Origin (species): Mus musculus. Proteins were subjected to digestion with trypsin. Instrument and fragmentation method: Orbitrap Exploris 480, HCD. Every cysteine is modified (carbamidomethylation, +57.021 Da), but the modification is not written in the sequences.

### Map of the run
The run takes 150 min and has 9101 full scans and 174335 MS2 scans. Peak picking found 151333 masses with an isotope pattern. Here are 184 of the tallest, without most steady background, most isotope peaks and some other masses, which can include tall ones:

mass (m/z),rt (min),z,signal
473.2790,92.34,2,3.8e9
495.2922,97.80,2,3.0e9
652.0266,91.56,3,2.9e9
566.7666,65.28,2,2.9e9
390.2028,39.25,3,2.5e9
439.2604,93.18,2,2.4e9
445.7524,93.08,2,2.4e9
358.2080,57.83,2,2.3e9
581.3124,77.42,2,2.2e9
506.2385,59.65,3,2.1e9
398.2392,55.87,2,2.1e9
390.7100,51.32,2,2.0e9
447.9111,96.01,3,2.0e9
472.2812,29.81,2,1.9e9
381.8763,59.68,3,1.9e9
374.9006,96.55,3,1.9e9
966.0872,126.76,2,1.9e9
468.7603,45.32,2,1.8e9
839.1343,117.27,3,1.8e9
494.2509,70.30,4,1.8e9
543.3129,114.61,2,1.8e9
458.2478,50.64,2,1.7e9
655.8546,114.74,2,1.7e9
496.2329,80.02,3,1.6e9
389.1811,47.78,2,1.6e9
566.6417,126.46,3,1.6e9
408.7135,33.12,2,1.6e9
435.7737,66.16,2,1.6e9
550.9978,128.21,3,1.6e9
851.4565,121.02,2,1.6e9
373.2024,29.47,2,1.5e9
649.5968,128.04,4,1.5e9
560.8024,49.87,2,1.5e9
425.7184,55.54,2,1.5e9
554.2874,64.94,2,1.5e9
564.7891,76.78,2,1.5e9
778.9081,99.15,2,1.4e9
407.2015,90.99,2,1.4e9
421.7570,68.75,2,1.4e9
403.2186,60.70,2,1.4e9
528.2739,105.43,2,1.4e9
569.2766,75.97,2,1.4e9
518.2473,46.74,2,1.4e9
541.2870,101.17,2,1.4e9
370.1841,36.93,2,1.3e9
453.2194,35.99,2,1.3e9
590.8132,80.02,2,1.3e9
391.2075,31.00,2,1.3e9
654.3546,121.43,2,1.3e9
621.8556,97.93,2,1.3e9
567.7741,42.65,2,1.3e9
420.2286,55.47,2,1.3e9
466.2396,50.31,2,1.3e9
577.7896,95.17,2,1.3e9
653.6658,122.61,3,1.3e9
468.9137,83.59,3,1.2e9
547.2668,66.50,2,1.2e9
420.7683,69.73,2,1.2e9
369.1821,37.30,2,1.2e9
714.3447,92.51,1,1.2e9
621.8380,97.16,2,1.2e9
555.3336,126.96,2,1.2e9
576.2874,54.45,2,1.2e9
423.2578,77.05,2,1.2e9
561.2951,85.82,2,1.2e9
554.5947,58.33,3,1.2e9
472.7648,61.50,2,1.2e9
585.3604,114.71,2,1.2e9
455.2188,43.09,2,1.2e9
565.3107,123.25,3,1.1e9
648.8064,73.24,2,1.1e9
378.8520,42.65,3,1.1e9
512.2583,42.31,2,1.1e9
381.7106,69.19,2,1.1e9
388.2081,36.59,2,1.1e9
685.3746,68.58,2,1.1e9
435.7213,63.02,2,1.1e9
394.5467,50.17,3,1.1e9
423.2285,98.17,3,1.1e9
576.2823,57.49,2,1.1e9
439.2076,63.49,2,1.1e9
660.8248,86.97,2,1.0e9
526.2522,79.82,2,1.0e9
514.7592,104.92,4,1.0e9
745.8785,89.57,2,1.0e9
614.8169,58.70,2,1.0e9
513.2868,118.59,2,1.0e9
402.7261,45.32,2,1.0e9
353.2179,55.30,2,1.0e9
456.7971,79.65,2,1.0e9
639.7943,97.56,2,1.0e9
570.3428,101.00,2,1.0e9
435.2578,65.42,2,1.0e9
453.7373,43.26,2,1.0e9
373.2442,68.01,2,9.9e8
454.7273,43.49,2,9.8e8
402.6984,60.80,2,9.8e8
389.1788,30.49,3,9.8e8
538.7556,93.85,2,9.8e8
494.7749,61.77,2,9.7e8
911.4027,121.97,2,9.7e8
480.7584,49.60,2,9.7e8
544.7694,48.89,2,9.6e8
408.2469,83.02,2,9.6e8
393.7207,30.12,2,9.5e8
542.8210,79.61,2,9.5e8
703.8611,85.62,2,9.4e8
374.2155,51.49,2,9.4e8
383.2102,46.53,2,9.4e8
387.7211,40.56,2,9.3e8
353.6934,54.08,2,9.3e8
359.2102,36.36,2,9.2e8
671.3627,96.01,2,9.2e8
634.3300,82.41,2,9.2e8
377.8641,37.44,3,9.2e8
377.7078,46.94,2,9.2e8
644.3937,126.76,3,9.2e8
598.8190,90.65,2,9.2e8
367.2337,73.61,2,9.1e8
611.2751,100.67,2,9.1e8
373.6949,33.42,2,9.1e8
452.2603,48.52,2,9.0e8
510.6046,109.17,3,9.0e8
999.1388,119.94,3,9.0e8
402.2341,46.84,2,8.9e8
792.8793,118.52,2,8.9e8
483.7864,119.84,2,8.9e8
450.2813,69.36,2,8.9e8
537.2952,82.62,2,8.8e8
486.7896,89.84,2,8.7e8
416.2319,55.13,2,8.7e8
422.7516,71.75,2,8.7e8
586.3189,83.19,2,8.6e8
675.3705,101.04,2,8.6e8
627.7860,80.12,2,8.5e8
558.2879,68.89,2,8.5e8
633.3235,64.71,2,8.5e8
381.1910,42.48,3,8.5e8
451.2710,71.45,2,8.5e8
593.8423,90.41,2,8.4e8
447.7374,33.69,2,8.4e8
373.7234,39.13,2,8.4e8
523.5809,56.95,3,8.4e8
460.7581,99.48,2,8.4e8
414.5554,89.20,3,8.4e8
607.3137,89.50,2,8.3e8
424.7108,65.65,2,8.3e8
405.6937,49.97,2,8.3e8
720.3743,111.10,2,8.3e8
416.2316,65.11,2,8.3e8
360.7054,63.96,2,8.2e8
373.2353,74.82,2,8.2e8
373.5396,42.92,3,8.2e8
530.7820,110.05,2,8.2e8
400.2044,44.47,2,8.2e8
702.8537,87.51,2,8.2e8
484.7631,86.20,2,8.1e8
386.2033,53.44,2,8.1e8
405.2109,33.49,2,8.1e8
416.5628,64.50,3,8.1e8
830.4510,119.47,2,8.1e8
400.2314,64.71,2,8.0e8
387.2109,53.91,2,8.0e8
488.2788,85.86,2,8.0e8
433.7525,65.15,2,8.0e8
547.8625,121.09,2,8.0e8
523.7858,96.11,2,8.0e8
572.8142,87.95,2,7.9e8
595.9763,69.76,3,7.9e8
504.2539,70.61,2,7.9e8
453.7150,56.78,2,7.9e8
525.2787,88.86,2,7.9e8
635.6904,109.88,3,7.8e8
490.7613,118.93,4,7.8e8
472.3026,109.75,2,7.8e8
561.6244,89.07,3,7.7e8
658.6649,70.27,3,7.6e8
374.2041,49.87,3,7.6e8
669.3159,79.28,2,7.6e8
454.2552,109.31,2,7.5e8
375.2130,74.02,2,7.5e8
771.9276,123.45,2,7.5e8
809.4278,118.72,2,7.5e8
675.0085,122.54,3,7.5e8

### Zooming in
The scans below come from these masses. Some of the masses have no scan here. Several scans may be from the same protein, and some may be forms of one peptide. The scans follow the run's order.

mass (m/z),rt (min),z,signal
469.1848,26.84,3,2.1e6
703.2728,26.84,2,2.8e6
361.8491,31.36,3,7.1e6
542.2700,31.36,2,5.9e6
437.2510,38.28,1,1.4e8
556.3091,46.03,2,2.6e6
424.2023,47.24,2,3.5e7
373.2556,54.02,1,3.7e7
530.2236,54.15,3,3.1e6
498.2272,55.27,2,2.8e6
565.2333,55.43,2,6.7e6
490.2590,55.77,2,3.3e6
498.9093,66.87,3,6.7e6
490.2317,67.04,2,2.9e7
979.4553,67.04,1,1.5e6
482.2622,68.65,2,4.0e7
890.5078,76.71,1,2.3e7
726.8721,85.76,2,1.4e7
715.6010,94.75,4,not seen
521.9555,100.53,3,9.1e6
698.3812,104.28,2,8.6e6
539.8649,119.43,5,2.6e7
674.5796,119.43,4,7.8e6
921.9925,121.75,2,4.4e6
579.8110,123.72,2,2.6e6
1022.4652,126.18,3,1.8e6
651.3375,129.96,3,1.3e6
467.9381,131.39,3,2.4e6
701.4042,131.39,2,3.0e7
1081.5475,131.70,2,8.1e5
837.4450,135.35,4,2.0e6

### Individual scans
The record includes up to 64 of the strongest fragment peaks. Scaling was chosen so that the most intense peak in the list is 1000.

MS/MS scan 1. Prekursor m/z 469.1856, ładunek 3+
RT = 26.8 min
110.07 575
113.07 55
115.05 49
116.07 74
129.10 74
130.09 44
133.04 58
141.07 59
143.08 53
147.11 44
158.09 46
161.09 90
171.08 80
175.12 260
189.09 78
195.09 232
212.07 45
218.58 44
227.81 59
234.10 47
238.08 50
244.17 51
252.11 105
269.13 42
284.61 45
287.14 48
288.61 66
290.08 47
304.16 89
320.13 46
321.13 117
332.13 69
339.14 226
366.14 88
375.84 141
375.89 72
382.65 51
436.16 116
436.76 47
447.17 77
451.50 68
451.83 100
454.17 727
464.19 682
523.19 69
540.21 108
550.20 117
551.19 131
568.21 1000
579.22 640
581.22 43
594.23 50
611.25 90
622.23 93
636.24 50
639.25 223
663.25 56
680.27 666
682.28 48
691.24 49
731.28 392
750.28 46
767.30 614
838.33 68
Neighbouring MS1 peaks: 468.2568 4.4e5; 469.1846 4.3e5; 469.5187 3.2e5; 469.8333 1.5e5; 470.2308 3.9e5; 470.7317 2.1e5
Ions assigned: 175.12 is y1, 304.16 is y2, 464.19 is y3, 579.22 is y4, 680.27 is y5, 767.30 is y6, 838.33 is y7, 195.09 is b2, 252.11 is b3, 339.14 is b4, 454.17 is b5, 568.21 is b6, 284.61 is b6++, 639.25 is b7, 320.13 is b7++, 158.09 is y1-NH3, 287.14 is y2-NH3, 447.17 is y3-NH3, 234.10 is b3-H2O, 321.13 is b4-H2O, 436.16 is b5-H2O, 218.58 is b5-H2O++, 550.20 is b6-H2O, 551.19 is b6-NH3, 622.23 is b7-NH3, 540.21 is a6, 611.25 is a7, 115.05 is GG internal, 161.09 is ST-CO internal, 171.08 is ST-H2O internal, 189.09 is ST internal, 290.08 is CE internal, 110.07 is imm. H, 133.04 is imm. C(cam)
Peptide matches:
* HGGSDNASTDCER (prob. 99%)

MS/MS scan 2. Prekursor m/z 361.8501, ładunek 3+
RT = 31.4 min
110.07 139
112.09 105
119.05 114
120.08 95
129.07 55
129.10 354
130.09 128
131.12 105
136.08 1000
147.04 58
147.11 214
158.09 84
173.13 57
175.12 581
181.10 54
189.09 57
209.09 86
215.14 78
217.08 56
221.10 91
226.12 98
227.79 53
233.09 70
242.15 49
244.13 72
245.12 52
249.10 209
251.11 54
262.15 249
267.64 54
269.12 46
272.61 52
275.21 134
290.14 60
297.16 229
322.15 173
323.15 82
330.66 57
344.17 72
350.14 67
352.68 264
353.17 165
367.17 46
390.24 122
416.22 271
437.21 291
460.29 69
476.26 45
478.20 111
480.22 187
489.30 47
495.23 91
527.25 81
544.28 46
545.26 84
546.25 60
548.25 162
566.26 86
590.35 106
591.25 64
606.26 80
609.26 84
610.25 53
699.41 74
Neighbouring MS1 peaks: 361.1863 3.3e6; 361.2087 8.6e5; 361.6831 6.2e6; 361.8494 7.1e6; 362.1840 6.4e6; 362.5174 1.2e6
Ions assigned: 147.11 is y1, 275.21 is y2, 390.24 is y3, 489.30 is y4, 590.35 is y5, 129.10 is y1-H2O, 130.09 is y1-NH3, 136.08 is imm. Y
Peptide matches:
* YNSETVDKK (prob. 99%)

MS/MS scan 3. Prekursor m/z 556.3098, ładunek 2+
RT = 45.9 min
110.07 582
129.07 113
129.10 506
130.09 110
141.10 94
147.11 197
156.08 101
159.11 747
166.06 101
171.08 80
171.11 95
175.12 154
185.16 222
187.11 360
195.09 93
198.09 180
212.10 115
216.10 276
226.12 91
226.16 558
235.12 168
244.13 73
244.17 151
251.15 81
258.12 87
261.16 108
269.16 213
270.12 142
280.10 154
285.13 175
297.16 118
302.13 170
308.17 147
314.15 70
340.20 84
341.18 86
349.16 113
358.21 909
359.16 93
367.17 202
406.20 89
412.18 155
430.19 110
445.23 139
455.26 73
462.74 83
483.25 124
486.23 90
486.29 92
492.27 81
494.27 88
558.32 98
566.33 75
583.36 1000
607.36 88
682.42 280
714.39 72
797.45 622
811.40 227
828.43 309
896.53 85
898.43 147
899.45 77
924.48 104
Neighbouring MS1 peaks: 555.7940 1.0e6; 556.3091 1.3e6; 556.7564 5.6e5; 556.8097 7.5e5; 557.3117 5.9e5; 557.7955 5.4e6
Ions assigned: 147.11 is y1, 261.16 is y2, 358.21 is y3, 583.36 is y5, 682.42 is y6, 797.45 is y7, 129.07 is b2, 216.10 is b3, 430.19 is b5, 129.10 is y1-H2O, 130.09 is y1-NH3, 244.13 is y2-NH3, 340.20 is y3-H2O, 341.18 is y3-NH3, 566.33 is y5-NH3, 198.09 is b3-H2O, 297.16 is b4-H2O, 412.18 is b5-H2O, 302.13 is SVD internal, 359.16 is GSVD internal
Peptide matches:
* AGSVDVPKPNK (prob. 99%)

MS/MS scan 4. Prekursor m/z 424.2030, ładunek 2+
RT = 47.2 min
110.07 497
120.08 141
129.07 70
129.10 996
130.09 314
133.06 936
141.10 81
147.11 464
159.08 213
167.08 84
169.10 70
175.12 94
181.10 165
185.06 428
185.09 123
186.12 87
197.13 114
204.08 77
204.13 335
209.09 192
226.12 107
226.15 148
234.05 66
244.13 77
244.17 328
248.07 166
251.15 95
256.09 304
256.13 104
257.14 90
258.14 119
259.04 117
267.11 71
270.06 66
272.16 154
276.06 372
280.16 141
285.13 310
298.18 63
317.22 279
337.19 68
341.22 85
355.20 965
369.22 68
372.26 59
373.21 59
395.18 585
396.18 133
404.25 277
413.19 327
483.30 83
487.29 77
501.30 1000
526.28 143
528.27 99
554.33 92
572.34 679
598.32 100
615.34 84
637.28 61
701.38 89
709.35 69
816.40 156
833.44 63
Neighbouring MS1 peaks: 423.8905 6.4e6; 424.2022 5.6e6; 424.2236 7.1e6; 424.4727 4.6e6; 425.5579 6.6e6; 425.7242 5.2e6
Ions assigned: 147.11 is y1, 204.13 is y2, 317.22 is y3, 404.25 is y4, 501.30 is y5, 251.15 is y5++, 572.34 is y6, 276.06 is b2, 129.10 is y1-H2O, 130.09 is y1-NH3, 186.12 is y2-H2O, 483.30 is y5-H2O, 554.33 is y6-H2O, 248.07 is a2, 256.13 is APS internal, 258.14 is SLG internal, 280.16 is PSL-H2O internal, 298.18 is PSL internal, 355.20 is PSLG internal
Peptide matches:
* DCAPSLGK (prob. 99%)
Looks chimeric with: HFQLEQDKPK, 3+, precursor 423.89. Ions: 244.17 is y2, 285.13 is b2, 372.26 is y3, 413.19 is b3, 487.29 is y4, 526.28 is b4, 615.34 is y5

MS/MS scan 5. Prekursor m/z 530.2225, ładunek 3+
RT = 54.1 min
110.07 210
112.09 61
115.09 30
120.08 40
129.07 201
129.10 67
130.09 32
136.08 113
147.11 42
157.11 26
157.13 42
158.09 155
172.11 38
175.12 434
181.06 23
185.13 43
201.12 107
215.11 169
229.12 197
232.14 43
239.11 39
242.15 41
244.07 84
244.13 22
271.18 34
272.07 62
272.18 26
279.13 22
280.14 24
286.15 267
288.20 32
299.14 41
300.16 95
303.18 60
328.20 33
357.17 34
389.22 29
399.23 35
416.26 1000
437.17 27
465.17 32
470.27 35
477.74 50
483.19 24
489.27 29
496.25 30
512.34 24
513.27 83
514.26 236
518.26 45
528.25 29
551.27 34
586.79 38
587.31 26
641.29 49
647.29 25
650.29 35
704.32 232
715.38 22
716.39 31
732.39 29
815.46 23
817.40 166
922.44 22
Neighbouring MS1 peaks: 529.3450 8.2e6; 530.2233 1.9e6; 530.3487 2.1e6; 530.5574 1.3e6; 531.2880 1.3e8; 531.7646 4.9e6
Ions assigned: 175.12 is y1, 389.22 is y3, 518.26 is y4, 647.29 is y5, 704.32 is y6, 817.40 is y7, 477.74 is y8++, 650.29 is y11++, 157.11 is y1-H2O, 158.09 is y1-NH3, 641.29 is y11-H2O++, 272.07 is b2-H2O, 300.16 is LGE internal, 110.07 is imm. H, 112.09 is imm. R-NH3
Peptide matches:
* ECEDTHLGEEVDR (prob. 99%)

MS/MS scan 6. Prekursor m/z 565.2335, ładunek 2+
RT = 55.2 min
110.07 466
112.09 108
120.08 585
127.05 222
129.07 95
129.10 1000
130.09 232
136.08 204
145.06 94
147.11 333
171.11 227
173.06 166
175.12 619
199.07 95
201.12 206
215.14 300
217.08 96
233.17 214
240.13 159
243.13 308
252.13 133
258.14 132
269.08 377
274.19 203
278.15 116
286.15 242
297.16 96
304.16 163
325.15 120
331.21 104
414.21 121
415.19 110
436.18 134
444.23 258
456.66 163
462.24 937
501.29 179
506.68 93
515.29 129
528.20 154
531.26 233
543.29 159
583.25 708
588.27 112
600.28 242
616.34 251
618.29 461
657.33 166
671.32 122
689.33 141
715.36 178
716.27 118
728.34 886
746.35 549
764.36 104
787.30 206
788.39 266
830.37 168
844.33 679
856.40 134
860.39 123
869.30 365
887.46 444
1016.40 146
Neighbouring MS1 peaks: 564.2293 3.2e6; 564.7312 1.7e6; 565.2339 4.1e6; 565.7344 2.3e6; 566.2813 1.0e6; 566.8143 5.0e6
Ions assigned: 147.11 is y1, 436.18 is y3, 869.30 is y7, 1016.40 is y8, 129.10 is y1-H2O, 130.09 is y1-NH3, 258.14 is y2-H2O, 233.17 is a2, 120.08 is imm. F
Peptide matches:
* IFGCSECEK (prob. 90%)

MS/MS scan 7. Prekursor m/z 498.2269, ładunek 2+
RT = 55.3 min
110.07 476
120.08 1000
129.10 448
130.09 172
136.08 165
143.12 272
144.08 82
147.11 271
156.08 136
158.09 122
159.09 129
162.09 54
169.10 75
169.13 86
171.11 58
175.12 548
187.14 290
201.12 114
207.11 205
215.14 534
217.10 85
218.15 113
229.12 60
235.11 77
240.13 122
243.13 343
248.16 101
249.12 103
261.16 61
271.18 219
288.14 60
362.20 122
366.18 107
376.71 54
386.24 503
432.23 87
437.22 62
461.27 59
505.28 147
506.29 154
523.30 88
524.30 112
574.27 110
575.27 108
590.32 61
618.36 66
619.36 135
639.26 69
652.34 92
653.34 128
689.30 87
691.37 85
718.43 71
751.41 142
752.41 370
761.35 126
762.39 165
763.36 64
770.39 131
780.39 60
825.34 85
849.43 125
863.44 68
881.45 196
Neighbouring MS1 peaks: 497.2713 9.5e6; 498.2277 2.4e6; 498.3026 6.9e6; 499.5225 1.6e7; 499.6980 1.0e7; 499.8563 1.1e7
Ions assigned: 147.11 is y1, 248.16 is y2, 639.26 is y5, 825.34 is y6, 171.11 is b2, 129.10 is y1-H2O, 130.09 is y1-NH3, 575.27 is y5-CH4SO, 761.35 is y6-CH4SO, 143.12 is a2, 159.09 is imm. W
Peptide matches:
* AVWM[Oxidation]EDTK (prob. 90%)
Looks chimeric with: FSATEVTNK, 2+, precursor 498.75. Ions: 261.16 is y2, 362.20 is y3, 461.27 is y4, 590.32 is y5, 691.37 is y6, 762.39 is y7, 849.43 is y8

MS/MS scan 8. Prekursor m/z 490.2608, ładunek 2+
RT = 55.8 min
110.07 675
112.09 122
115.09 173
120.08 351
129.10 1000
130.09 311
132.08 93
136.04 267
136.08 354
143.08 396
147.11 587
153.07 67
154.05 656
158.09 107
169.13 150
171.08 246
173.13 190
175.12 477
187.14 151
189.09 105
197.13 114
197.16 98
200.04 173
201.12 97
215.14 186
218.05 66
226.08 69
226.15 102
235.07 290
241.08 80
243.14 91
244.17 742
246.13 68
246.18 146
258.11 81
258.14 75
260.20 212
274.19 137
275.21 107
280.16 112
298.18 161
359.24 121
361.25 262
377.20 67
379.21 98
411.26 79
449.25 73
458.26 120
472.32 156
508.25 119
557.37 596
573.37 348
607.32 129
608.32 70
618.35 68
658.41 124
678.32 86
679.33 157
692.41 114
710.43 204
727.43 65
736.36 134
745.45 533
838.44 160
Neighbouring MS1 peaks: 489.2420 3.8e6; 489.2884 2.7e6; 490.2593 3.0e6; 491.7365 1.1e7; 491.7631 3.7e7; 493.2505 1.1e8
Ions assigned: 147.11 is y1, 260.20 is y2, 361.25 is y3, 557.37 is y5, 658.41 is y6, 745.45 is y7, 235.07 is b2, 129.10 is y1-H2O, 130.09 is y1-NH3, 727.43 is y7-H2O, 171.08 is b2-CH4SO, 458.26 is precursor-CH4SO++, 280.16 is TPV-H2O internal, 298.18 is TPV internal, 411.26 is PVTL internal
Peptide matches:
* SM[Oxidation]STPVTLK (prob. 99%)

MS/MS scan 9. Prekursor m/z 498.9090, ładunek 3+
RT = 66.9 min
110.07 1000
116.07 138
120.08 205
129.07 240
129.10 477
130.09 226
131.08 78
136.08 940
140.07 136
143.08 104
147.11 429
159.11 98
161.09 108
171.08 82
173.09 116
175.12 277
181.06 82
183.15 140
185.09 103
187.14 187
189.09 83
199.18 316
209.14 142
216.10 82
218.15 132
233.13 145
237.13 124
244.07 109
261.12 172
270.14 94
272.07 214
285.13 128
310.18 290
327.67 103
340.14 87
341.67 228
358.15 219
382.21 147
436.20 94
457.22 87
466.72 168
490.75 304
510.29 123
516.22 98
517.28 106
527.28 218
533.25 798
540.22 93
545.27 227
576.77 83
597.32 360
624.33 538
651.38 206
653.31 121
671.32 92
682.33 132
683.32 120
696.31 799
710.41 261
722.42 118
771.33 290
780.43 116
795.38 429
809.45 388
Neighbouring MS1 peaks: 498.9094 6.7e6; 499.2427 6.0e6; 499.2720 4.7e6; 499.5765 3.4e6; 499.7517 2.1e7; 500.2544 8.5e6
Ions assigned: 175.12 is y1, 436.20 is y3, 533.25 is y4, 696.31 is y5, 795.38 is y6, 466.72 is y7++, 576.77 is y9++, 516.22 is y4-NH3, 382.21 is b4-H2O, 545.27 is b5-H2O, 682.33 is b6-H2O, 683.32 is b6-NH3, 341.67 is b6-H2O++, 358.15 is GYH internal, 457.22 is GYHV internal, 110.07 is imm. H, 136.08 is imm. Y
Peptide matches:
* QTLGYHVYPTCR (prob. 99%)

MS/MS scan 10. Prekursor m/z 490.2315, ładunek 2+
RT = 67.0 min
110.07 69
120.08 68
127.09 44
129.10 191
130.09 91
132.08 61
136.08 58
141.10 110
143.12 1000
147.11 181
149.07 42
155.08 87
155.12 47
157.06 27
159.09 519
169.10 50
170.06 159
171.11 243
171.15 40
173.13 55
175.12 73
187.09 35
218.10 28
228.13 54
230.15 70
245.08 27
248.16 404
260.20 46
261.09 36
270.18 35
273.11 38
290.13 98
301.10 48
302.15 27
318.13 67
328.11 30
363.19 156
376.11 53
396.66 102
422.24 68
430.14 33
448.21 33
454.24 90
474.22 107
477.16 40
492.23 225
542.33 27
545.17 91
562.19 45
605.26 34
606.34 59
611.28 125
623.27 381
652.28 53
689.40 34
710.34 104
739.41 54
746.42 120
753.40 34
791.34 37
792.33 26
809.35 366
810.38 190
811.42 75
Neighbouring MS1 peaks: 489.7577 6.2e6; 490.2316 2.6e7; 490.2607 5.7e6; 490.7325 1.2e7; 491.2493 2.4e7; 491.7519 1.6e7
Against scan 7, the neutral mass is about 15.99 Da lighter. Recurring here: that scan's b2, y1 and y2. Shifted by that mass: that scan's y5 to 623.27, y6 to 809.35.
Ions assigned: 147.11 is y1, 248.16 is y2, 363.19 is y3, 492.23 is y4, 623.27 is y5, 809.35 is y6, 171.11 is b2, 129.10 is y1-H2O, 130.09 is y1-NH3, 230.15 is y2-H2O, 474.22 is y4-H2O, 605.26 is y5-H2O, 791.34 is y6-H2O, 396.66 is y6-NH3++, 143.12 is a2, 245.08 is ED internal, 261.09 is ME internal, 290.13 is WM-CO internal, 318.13 is WM internal, 376.11 is MED internal, 477.16 is MEDT internal, 159.09 is imm. W
Peptide matches:
* AVWMEDTK (prob. 99%)

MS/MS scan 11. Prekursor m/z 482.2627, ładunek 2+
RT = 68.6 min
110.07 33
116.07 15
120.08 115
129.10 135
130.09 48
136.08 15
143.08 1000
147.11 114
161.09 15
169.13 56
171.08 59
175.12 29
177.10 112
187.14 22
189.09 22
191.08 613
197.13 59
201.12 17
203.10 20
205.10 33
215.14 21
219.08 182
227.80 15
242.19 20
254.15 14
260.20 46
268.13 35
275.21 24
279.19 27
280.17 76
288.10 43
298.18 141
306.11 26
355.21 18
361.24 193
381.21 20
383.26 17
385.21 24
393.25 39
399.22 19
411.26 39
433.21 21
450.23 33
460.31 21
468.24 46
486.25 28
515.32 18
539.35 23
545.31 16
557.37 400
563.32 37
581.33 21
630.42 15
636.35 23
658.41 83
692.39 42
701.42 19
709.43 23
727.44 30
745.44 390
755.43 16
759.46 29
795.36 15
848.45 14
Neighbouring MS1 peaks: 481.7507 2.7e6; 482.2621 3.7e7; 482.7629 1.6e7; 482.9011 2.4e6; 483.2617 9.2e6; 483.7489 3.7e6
Relative to scan 8, this peptide measures about 16.00 Da lighter. Shared peaks include that scan's y1, y2, y3, y5, y6 and y7. Moved by the same mass: that scan's b2 to 219.08.
Ions assigned: 147.11 is y1, 260.20 is y2, 361.24 is y3, 460.31 is y4, 557.37 is y5, 279.19 is y5++, 658.41 is y6, 745.44 is y7, 219.08 is b2, 306.11 is b3, 129.10 is y1-H2O, 130.09 is y1-NH3, 242.19 is y2-H2O, 539.35 is y5-H2O, 727.44 is y7-H2O, 288.10 is b3-H2O, 191.08 is a2, 161.09 is ST-CO internal, 169.13 is PV-CO internal, 171.08 is ST-H2O internal, 187.14 is TL-CO internal, 189.09 is ST internal, 197.13 is PV internal, 201.12 is VT internal, 215.14 is TL internal, 280.17 is TPV-H2O internal, 298.18 is TPV internal, 385.21 is STPV internal, 399.22 is TPVT internal, 411.26 is PVTL internal
Peptide matches:
* SMSTPVTLK (prob. 99%)

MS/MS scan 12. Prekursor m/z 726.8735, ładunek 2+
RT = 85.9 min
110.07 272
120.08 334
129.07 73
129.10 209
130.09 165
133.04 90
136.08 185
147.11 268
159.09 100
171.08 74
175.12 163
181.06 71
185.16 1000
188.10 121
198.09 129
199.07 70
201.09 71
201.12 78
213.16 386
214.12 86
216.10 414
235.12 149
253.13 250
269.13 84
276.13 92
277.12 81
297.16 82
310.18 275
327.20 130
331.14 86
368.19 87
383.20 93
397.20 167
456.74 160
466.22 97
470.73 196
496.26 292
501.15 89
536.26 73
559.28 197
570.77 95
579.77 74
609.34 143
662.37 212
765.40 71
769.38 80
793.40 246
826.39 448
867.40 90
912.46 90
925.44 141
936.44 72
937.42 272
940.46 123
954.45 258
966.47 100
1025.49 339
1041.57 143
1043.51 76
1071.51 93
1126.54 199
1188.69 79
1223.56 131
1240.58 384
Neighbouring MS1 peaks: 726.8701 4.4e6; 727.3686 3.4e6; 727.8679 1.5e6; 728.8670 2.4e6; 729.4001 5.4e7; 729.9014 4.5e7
Ions assigned: 147.11 is y1, 310.18 is y2, 496.26 is y3, 609.34 is y4, 769.38 is y5, 826.39 is y6, 954.45 is y7, 1025.49 is y8, 1126.54 is y9, 1240.58 is y10, 213.16 is b2, 327.20 is b3, 129.10 is y1-H2O, 130.09 is y1-NH3, 937.42 is y7-NH3, 1223.56 is y10-NH3, 940.46 is b9-NH3, 185.16 is a2, 188.10 is NT-CO internal, 198.09 is NT-H2O internal, 214.12 is VN internal, 216.10 is NT internal, 133.04 is imm. C(cam), 136.08 is imm. Y, 159.09 is imm. W
Peptide matches:
* IVNTAQGCLWYK (prob. 90%)

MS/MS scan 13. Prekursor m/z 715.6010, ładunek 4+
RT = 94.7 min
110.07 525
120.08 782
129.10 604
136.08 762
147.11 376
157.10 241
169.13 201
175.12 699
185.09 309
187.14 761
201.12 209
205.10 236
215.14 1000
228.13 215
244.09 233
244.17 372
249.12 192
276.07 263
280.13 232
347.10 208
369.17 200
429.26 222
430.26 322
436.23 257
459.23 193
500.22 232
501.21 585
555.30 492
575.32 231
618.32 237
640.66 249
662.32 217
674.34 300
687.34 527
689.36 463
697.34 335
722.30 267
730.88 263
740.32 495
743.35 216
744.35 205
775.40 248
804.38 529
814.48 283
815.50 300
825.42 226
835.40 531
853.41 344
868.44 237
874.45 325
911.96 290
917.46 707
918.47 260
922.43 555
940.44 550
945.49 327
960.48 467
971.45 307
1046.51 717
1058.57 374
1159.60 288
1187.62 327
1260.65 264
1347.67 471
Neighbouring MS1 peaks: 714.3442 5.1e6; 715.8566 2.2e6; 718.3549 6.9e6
Ions assigned: 175.12 is y1, 618.32 is y5, 689.36 is y6, 804.38 is y7, 917.46 is y8, 459.23 is y8++, 1046.51 is y9, 1159.60 is y10, 1260.65 is y11, 1347.67 is y12, 674.34 is y12++, 730.88 is y13++, 868.44 is y16++, 911.96 is y17++, 960.48 is y18++, 640.66 is y18+++, 740.32 is b7, 853.41 is b8, 940.44 is b9, 722.30 is b7-H2O, 835.40 is b8-H2O, 922.43 is b9-H2O, 157.10 is SP-CO internal, 185.09 is SP internal, 187.14 is TL-CO internal, 201.12 is SL internal, 215.14 is TL internal, 110.07 is imm. H
Peptide matches:
* VVSHDDSLSPSSSTLSTLELDAAEKDR (prob. 99%)

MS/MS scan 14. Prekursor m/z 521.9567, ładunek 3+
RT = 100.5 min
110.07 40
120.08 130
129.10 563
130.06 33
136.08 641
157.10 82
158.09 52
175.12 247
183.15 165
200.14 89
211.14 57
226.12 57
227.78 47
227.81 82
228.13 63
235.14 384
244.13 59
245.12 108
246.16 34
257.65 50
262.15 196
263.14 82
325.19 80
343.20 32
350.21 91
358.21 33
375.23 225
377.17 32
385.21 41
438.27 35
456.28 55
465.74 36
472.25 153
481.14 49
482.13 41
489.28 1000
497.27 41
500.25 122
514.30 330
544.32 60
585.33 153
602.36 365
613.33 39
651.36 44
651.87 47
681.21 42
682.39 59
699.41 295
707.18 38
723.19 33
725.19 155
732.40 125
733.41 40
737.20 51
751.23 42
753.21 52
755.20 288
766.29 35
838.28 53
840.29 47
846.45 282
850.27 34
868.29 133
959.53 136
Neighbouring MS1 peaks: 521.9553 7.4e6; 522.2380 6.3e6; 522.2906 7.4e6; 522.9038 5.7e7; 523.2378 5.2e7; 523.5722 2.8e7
Ions assigned: 175.12 is y1, 514.30 is y4, 257.65 is y4++, 585.33 is y5, 732.40 is y6, 846.45 is y7, 959.53 is y8, 544.32 is y9++, 651.36 is y11++, 263.14 is b2, 158.09 is y1-NH3, 497.27 is y4-NH3, 235.14 is a2, 343.20 is VDK internal, 456.28 is VDKL internal, 120.08 is imm. F, 136.08 is imm. Y, 651.87 is y11++ isotope
Peptide matches:
* YVVDKLNFAPLER (prob. 99%)

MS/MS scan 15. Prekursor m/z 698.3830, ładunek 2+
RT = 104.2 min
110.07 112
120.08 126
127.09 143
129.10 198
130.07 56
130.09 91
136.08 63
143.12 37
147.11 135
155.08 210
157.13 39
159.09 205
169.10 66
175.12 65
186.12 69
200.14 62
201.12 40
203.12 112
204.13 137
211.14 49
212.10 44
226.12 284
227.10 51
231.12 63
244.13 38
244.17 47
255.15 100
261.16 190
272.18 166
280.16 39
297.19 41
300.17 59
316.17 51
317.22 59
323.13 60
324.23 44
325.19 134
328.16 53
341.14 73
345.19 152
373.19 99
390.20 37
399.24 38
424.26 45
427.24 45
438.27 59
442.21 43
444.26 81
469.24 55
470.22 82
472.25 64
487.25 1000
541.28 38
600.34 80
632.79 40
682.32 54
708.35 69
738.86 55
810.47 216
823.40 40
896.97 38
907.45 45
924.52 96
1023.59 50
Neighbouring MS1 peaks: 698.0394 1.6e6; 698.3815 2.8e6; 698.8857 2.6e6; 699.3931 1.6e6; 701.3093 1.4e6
Ions assigned: 147.11 is y1, 261.16 is y2, 390.20 is y3, 487.25 is y4, 600.34 is y5, 810.47 is y7, 924.52 is y8, 1023.59 is y9, 155.08 is b2, 226.12 is b3, 373.19 is b4, 472.25 is b5, 129.10 is y1-H2O, 130.09 is y1-NH3, 244.13 is y2-NH3, 469.24 is y4-H2O, 127.09 is a2, 345.19 is a4, 444.26 is a5, 169.10 is PA internal, 211.14 is PL internal, 212.10 is NP internal, 316.17 is PAF internal, 323.13 is PEN-H2O internal, 324.23 is PLI internal, 325.19 is NPL internal, 341.14 is PEN internal, 424.26 is VNPL internal, 438.27 is NPLI internal, 120.08 is imm. F
Peptide matches:
* GPAFVNPLIPENK (prob. 99%)

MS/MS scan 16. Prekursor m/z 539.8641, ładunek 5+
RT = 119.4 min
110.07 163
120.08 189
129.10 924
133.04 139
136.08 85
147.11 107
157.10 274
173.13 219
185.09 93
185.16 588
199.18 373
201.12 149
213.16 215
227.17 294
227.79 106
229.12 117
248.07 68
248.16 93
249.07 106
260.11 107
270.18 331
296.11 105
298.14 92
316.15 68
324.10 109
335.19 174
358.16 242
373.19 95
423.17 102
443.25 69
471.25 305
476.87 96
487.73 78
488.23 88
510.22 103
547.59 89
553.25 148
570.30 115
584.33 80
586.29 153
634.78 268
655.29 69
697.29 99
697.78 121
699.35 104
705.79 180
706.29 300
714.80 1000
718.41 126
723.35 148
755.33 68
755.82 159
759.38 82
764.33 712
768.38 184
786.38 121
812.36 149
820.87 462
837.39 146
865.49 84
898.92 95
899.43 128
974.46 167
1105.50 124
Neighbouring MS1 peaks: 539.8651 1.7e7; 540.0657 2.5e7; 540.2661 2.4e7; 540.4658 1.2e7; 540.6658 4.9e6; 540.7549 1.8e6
Ions assigned: 147.11 is y1, 248.16 is y2, 335.19 is y3, 586.29 is y5, 723.35 is y6, 837.39 is y7, 974.46 is y8, 487.73 is y8++, 1105.50 is y9, 553.25 is y9++, 634.78 is y10++, 714.80 is y11++, 476.87 is y11+++, 764.33 is y12++, 820.87 is y13++, 547.59 is y13+++, 898.92 is y15++, 227.17 is b2, 471.25 is b4, 584.33 is b5, 699.35 is b6, 786.38 is b7, 129.10 is y1-H2O, 705.79 is y11-H2O++, 706.29 is y11-NH3++, 755.33 is y12-H2O++, 755.82 is y12-NH3++, 812.36 is y13-NH3++, 768.38 is b7-H2O, 199.18 is a2, 157.10 is GV internal, 173.13 is SL-CO internal, 185.16 is VL-CO internal, 201.12 is SL internal, 213.16 is VL internal, 229.12 is DL internal, 260.11 is VC internal, 270.18 is LGV internal, 296.11 is CY-CO internal, 298.14 is LDS-H2O internal, 316.15 is LDS internal, 324.10 is CY internal, 358.16 is LED internal, 373.19 is LVC internal, 423.17 is VCY internal, 110.07 is imm. H, 133.04 is imm. C(cam), 136.08 is imm. Y, 488.23 is y8++ isotope, 899.43 is y15++ isotope
Peptide matches:
* ILEDLDSLGVLVCYMHNHNHSTK (prob. 99%)

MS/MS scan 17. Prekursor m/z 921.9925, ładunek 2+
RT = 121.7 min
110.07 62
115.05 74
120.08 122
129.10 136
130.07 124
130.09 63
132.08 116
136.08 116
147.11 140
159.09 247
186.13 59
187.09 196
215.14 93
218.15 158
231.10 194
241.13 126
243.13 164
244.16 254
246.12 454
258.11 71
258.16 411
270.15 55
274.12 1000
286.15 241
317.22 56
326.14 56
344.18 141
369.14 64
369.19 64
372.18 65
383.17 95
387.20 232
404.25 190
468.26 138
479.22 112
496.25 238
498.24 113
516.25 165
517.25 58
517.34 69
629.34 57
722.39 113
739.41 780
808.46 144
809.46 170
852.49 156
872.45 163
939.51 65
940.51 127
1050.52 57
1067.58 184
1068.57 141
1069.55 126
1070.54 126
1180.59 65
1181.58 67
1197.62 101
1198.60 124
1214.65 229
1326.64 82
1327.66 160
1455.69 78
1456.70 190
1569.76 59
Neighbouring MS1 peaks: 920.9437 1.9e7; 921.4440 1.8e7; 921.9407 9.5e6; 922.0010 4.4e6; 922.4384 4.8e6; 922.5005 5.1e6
Ions assigned: 147.11 is y1, 244.16 is y2, 739.41 is y7, 852.49 is y8, 1067.58 is y10, 1214.65 is y11, 286.15 is b2, 387.20 is b3, 129.10 is y1-H2O, 130.09 is y1-NH3, 722.39 is y7-NH3, 1197.62 is y11-NH3, 369.19 is b3-H2O, 258.16 is a2, 344.18 is TEI internal, 383.17 is PNNG internal, 496.25 is PNNGL internal, 120.08 is imm. F, 159.09 is imm. W
Peptide matches:
* WVTEIFSQIPNNGLPK (prob. 99%)

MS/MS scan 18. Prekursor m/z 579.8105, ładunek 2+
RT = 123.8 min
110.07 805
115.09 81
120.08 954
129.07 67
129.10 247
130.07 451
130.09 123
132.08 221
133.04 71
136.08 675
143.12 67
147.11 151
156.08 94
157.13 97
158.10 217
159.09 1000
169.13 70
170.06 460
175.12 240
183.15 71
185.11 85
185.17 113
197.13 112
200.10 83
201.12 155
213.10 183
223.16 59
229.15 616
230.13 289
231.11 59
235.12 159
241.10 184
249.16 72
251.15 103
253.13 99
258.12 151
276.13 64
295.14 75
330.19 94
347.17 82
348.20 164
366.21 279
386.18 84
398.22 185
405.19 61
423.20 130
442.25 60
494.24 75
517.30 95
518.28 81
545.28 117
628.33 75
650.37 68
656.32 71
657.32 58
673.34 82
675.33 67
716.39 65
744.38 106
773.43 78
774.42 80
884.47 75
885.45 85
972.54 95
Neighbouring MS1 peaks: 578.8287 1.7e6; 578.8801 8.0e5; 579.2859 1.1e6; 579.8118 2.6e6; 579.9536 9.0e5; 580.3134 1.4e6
Ions assigned: 229.15 is y2, 366.21 is y3, 773.43 is y6, 972.54 is y8, 258.12 is b2, 386.18 is b3, 348.20 is y3-H2O, 884.47 is y7-NH3, 230.13 is a2, 347.17 is AQF internal, 398.22 is FIH internal, 423.20 is QFF internal, 494.24 is AQFF internal, 110.07 is imm. H, 120.08 is imm. F, 159.09 is imm. W
Peptide matches:
* WAQFFIHPL (prob. 98%)

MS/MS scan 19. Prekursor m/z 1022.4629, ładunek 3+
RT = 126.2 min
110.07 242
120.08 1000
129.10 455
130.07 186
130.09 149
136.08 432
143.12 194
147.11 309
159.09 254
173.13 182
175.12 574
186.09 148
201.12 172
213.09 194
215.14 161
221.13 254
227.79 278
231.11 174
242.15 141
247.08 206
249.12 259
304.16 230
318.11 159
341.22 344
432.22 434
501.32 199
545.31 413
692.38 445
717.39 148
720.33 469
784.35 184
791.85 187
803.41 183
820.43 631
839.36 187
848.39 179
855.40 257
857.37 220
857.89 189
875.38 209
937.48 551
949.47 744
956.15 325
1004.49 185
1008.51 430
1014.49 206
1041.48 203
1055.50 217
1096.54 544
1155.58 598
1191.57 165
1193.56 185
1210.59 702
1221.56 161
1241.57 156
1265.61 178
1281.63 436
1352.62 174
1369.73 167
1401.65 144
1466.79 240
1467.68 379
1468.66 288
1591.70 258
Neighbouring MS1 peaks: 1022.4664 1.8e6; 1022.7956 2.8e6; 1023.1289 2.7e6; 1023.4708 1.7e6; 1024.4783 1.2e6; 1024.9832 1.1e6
Ions assigned: 175.12 is y1, 304.16 is y2, 432.22 is y3, 545.31 is y4, 692.38 is y5, 820.43 is y6, 949.47 is y7, 1096.54 is y8, 1210.59 is y9, 1281.63 is y10, 1352.62 is y23++, 249.12 is b2, 875.38 is b7, 1467.68 is b13, 857.37 is b15++, 803.41 is y6-NH3, 1193.56 is y9-NH3, 231.11 is b2-H2O, 221.13 is a2, 186.09 is AN internal, 215.14 is TL internal, 242.15 is LQ internal, 247.08 is MD internal, 318.11 is MDA internal, 110.07 is imm. H, 120.08 is imm. F
Peptide matches:
* FTLDCTHPVED[Dehydrated]GIMDAANFEQFLQER (prob. 25%)
* FTLDCT[Dehydrated]HPVEDGIMDAANFEQFLQER (prob. 20%)
* FTLD[Dehydrated]CTHPVEDGIMDAANFEQFLQER (prob. 20%)
* FTLDCTHPVE[Dehydrated]DGIMDAANFEQFLQER (prob. 15%)

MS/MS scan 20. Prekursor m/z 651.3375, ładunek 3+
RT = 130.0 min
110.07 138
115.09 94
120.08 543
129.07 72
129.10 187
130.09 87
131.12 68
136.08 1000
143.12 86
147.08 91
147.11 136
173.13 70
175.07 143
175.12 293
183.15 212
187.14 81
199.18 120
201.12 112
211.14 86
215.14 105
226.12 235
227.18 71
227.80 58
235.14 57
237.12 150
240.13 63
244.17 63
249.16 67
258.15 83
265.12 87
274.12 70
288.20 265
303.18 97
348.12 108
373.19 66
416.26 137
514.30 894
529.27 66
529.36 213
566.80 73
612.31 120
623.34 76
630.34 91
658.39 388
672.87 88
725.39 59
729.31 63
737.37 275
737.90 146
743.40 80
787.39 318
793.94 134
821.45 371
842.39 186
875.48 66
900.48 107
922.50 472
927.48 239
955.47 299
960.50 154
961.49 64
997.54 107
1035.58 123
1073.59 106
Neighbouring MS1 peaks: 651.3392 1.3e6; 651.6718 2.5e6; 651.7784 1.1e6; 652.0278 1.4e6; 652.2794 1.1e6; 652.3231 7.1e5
Ions assigned: 175.12 is y1, 288.20 is y2, 514.30 is y4, 787.39 is y7, 900.48 is y8, 793.94 is y14++, 875.48 is y15++, 729.31 is b6, 842.39 is b7, 955.47 is b8, 348.12 is b3-H2O, 175.07 is a2, 927.48 is a8, 136.08 is imm. Y
Peptide matches:
* DSYIEVLLPLGTDPELR, carrying a sodium ion in place of a proton (+21.982 Da) at an undetermined site (prob. 90%)

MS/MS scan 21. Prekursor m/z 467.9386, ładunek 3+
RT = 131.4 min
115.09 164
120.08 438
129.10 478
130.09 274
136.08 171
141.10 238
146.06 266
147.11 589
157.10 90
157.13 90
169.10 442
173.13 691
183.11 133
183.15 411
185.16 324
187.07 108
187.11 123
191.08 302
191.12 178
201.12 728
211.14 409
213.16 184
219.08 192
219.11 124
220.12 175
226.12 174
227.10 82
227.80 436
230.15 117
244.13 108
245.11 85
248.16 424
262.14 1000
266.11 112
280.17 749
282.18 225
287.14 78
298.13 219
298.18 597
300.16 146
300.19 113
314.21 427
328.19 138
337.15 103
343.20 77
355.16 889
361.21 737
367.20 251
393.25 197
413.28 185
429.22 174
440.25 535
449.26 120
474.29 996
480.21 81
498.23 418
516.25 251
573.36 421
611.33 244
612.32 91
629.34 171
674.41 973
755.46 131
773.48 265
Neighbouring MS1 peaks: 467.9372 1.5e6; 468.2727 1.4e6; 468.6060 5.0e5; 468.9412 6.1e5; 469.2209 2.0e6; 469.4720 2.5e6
Ions assigned: 147.11 is y1, 262.14 is y2, 361.21 is y3, 474.29 is y4, 573.36 is y5, 674.41 is y6, 773.48 is y7, 219.08 is b2, 429.22 is b4, 516.25 is b5, 629.34 is b6, 129.10 is y1-H2O, 130.09 is y1-NH3, 244.13 is y2-H2O, 245.11 is y2-NH3, 343.20 is y3-H2O, 755.46 is y7-H2O, 498.23 is b5-H2O, 611.33 is b6-H2O, 191.08 is a2, 280.17 is SPL-H2O internal, 282.18 is SIV-H2O internal, 298.18 is SPL internal, 300.19 is SIV internal, 314.21 is LSI internal, 413.28 is LSIV internal
Peptide matches:
* MSPLSIVTVLVDK (prob. 99%)

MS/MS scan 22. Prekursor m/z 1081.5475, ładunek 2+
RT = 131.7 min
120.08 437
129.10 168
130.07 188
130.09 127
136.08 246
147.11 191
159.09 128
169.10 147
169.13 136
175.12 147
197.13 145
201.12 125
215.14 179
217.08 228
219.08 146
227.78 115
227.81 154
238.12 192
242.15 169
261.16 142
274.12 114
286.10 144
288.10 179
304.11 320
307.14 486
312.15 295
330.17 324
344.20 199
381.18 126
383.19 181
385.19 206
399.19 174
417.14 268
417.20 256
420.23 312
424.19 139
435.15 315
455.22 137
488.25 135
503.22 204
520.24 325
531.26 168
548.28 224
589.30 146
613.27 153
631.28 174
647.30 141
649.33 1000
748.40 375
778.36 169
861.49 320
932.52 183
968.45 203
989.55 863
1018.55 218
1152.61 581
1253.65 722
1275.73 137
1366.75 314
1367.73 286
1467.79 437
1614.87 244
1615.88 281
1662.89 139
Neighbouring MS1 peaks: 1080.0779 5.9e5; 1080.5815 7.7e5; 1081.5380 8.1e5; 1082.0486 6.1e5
Ions assigned: 147.11 is y1, 307.14 is y2, 420.23 is y3, 548.28 is y4, 649.33 is y5, 748.40 is y6, 861.49 is y7, 932.52 is y8, 989.55 is y9, 1152.61 is y10, 1253.65 is y11, 1366.75 is y12, 1467.79 is y13, 1614.87 is y14, 219.08 is b2, 435.15 is b4, 129.10 is y1-H2O, 130.09 is y1-NH3, 531.26 is y4-NH3, 288.10 is b3-H2O, 417.14 is b4-H2O, 778.36 is b7-H2O, 197.13 is TL-H2O internal, 201.12 is VT internal, 215.14 is TL internal, 217.08 is SE internal, 242.15 is QL internal, 261.16 is LF internal, 274.12 is LC internal, 286.10 is SSE-H2O internal, 304.11 is SSE internal, 312.15 is SEL-H2O internal, 330.17 is SEL internal, 120.08 is imm. F, 136.08 is imm. Y, 1615.88 is y14 isotope
Peptide matches:
* MSSELFTLTYGALVTQLCK (prob. 99%)

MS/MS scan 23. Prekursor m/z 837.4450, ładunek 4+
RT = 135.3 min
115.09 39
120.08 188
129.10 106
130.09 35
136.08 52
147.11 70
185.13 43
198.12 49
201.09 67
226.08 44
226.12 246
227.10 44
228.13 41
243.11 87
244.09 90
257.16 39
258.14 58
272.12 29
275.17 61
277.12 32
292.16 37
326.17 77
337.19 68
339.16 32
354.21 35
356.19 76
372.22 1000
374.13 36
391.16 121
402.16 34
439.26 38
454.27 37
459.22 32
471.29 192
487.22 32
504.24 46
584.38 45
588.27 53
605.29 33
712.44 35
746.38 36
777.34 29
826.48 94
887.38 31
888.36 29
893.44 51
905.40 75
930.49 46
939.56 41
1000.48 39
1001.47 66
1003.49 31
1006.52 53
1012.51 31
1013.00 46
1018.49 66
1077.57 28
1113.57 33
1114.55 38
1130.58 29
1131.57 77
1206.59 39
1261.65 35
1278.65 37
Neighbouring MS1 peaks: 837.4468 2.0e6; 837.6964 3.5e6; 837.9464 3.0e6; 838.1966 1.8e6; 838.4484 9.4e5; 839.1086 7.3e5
Ions assigned: 147.11 is y1, 275.17 is y2, 372.22 is y3, 471.29 is y4, 584.38 is y5, 712.44 is y6, 826.48 is y7, 939.56 is y8, 244.09 is b2, 391.16 is b3, 504.24 is b4, 605.29 is b5, 777.34 is b7, 905.40 is b8, 1018.49 is b9, 1131.57 is b10, 1278.65 is b11, 1012.51 is b17++, 129.10 is y1-H2O, 130.09 is y1-NH3, 257.16 is y2-H2O, 258.14 is y2-NH3, 354.21 is y3-H2O, 226.08 is b2-H2O, 374.13 is b3-NH3, 487.22 is b4-NH3, 588.27 is b5-NH3, 887.38 is b8-H2O, 888.36 is b8-NH3, 1000.48 is b9-H2O, 1001.47 is b9-NH3, 1113.57 is b10-H2O, 1114.55 is b10-NH3, 1003.49 is b17-H2O++, 185.13 is IA internal, 198.12 is PQ-CO internal, 201.09 is AE internal, 226.12 is PQ internal, 228.13 is LN internal, 243.11 is NQ internal, 272.12 is AEA internal, 277.12 is FE internal, 292.16 is YK internal, 326.17 is PEV internal, 356.19 is LNQ internal, 402.16 is TGDQ internal, 439.26 is PEVI internal, 120.08 is imm. F, 136.08 is imm. Y, 1013.00 is b17++ isotope
Peptide matches:
* QDFLTGDQLLFEYKPEVIAEALNQLVPQK (prob. 99%)

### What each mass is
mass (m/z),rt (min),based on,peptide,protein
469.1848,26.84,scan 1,HGGSDNASTDCER,Nrdc
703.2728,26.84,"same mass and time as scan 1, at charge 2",HGGSDNASTDCER,Nrdc
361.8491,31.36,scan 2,YNSETVDKK,Nrdc
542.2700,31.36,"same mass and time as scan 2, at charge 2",YNSETVDKK,Nrdc
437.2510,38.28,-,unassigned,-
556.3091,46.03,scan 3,AGSVDVPKPNK,Nop2
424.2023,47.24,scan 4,DCAPSLGK,Nop2
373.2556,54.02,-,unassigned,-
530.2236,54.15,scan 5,ECEDTHLGEEVDR,Nrdc
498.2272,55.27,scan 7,AVWM[Oxidation]EDTK,Acot9 (or a close relative)
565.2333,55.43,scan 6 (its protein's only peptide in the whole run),IFGCSECEK,Fiz1 (rests on one peptide)
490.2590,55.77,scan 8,SM[Oxidation]STPVTLK,Acot9 (or a close relative)
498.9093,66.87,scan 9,QTLGYHVYPTCR,Nrdc
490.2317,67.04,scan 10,AVWMEDTK,Acot9 (or a close relative)
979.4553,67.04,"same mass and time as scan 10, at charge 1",AVWMEDTK,Acot9 (or a close relative)
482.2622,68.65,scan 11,SMSTPVTLK,Acot9 (or a close relative)
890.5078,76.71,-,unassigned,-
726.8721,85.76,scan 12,IVNTAQGCLWYK,Nrdc
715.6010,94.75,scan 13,VVSHDDSLSPSSSTLSTLELDAAEKDR,Mrtfb
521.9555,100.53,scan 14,YVVDKLNFAPLER,Nrdc
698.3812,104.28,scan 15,GPAFVNPLIPENK,Acot9
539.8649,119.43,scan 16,ILEDLDSLGVLVCYMHNHNHSTK,Acot9
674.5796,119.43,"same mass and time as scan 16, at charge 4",ILEDLDSLGVLVCYMHNHNHSTK,Acot9
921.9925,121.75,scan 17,WVTEIFSQIPNNGLPK,Nrdc
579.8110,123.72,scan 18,WAQFFIHPL,Nrdc
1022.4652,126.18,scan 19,FTLDCTHPVED[Dehydrated]GIMDAANFEQFLQER (site uncertain),Rpl22
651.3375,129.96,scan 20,DSYIEVLLPLGTDPELR with a sodium ion in place of a proton (+21.982 Da); the site is not settled,Acot9 (or a close relative)
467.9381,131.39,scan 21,MSPLSIVTVLVDK,Acot9
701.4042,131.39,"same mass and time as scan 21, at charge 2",MSPLSIVTVLVDK,Acot9
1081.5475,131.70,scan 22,MSSELFTLTYGALVTQLCK,Trappc3
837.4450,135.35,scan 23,QDFLTGDQLLFEYKPEVIAEALNQLVPQK,Nrdc

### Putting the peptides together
- Scans 1, 2, 5, 9, 12, 14, 17, 18 and 23: 9 peptides of Nardilysin (Nrdc, Q8BHG1). These scans cover residues 270-282, 301-309, 406-421, 589-617, 694-705, 887-899, 967-978, 997-1005 and 1037-1049 of its 1161 residues.
- Scans 3 and 4: 2 peptides of 28S rRNA (cytosine-C(5))-methyltransferase (Nop2, Q922K7). These scans cover residues 57-67 and 723-730 of its 793 residues.
- Scans 7, 8, 10, 11, 15, 16, 20 and 21: 6 peptides of Acyl-coenzyme A thioesterase 9, mitochondrial (Acot9, Q9R0X4). These scans cover residues 84-100, 115-150, 212-224, 285-292 and 424-432 of its 439 residues. 3 of the peptides could also come from a close relative.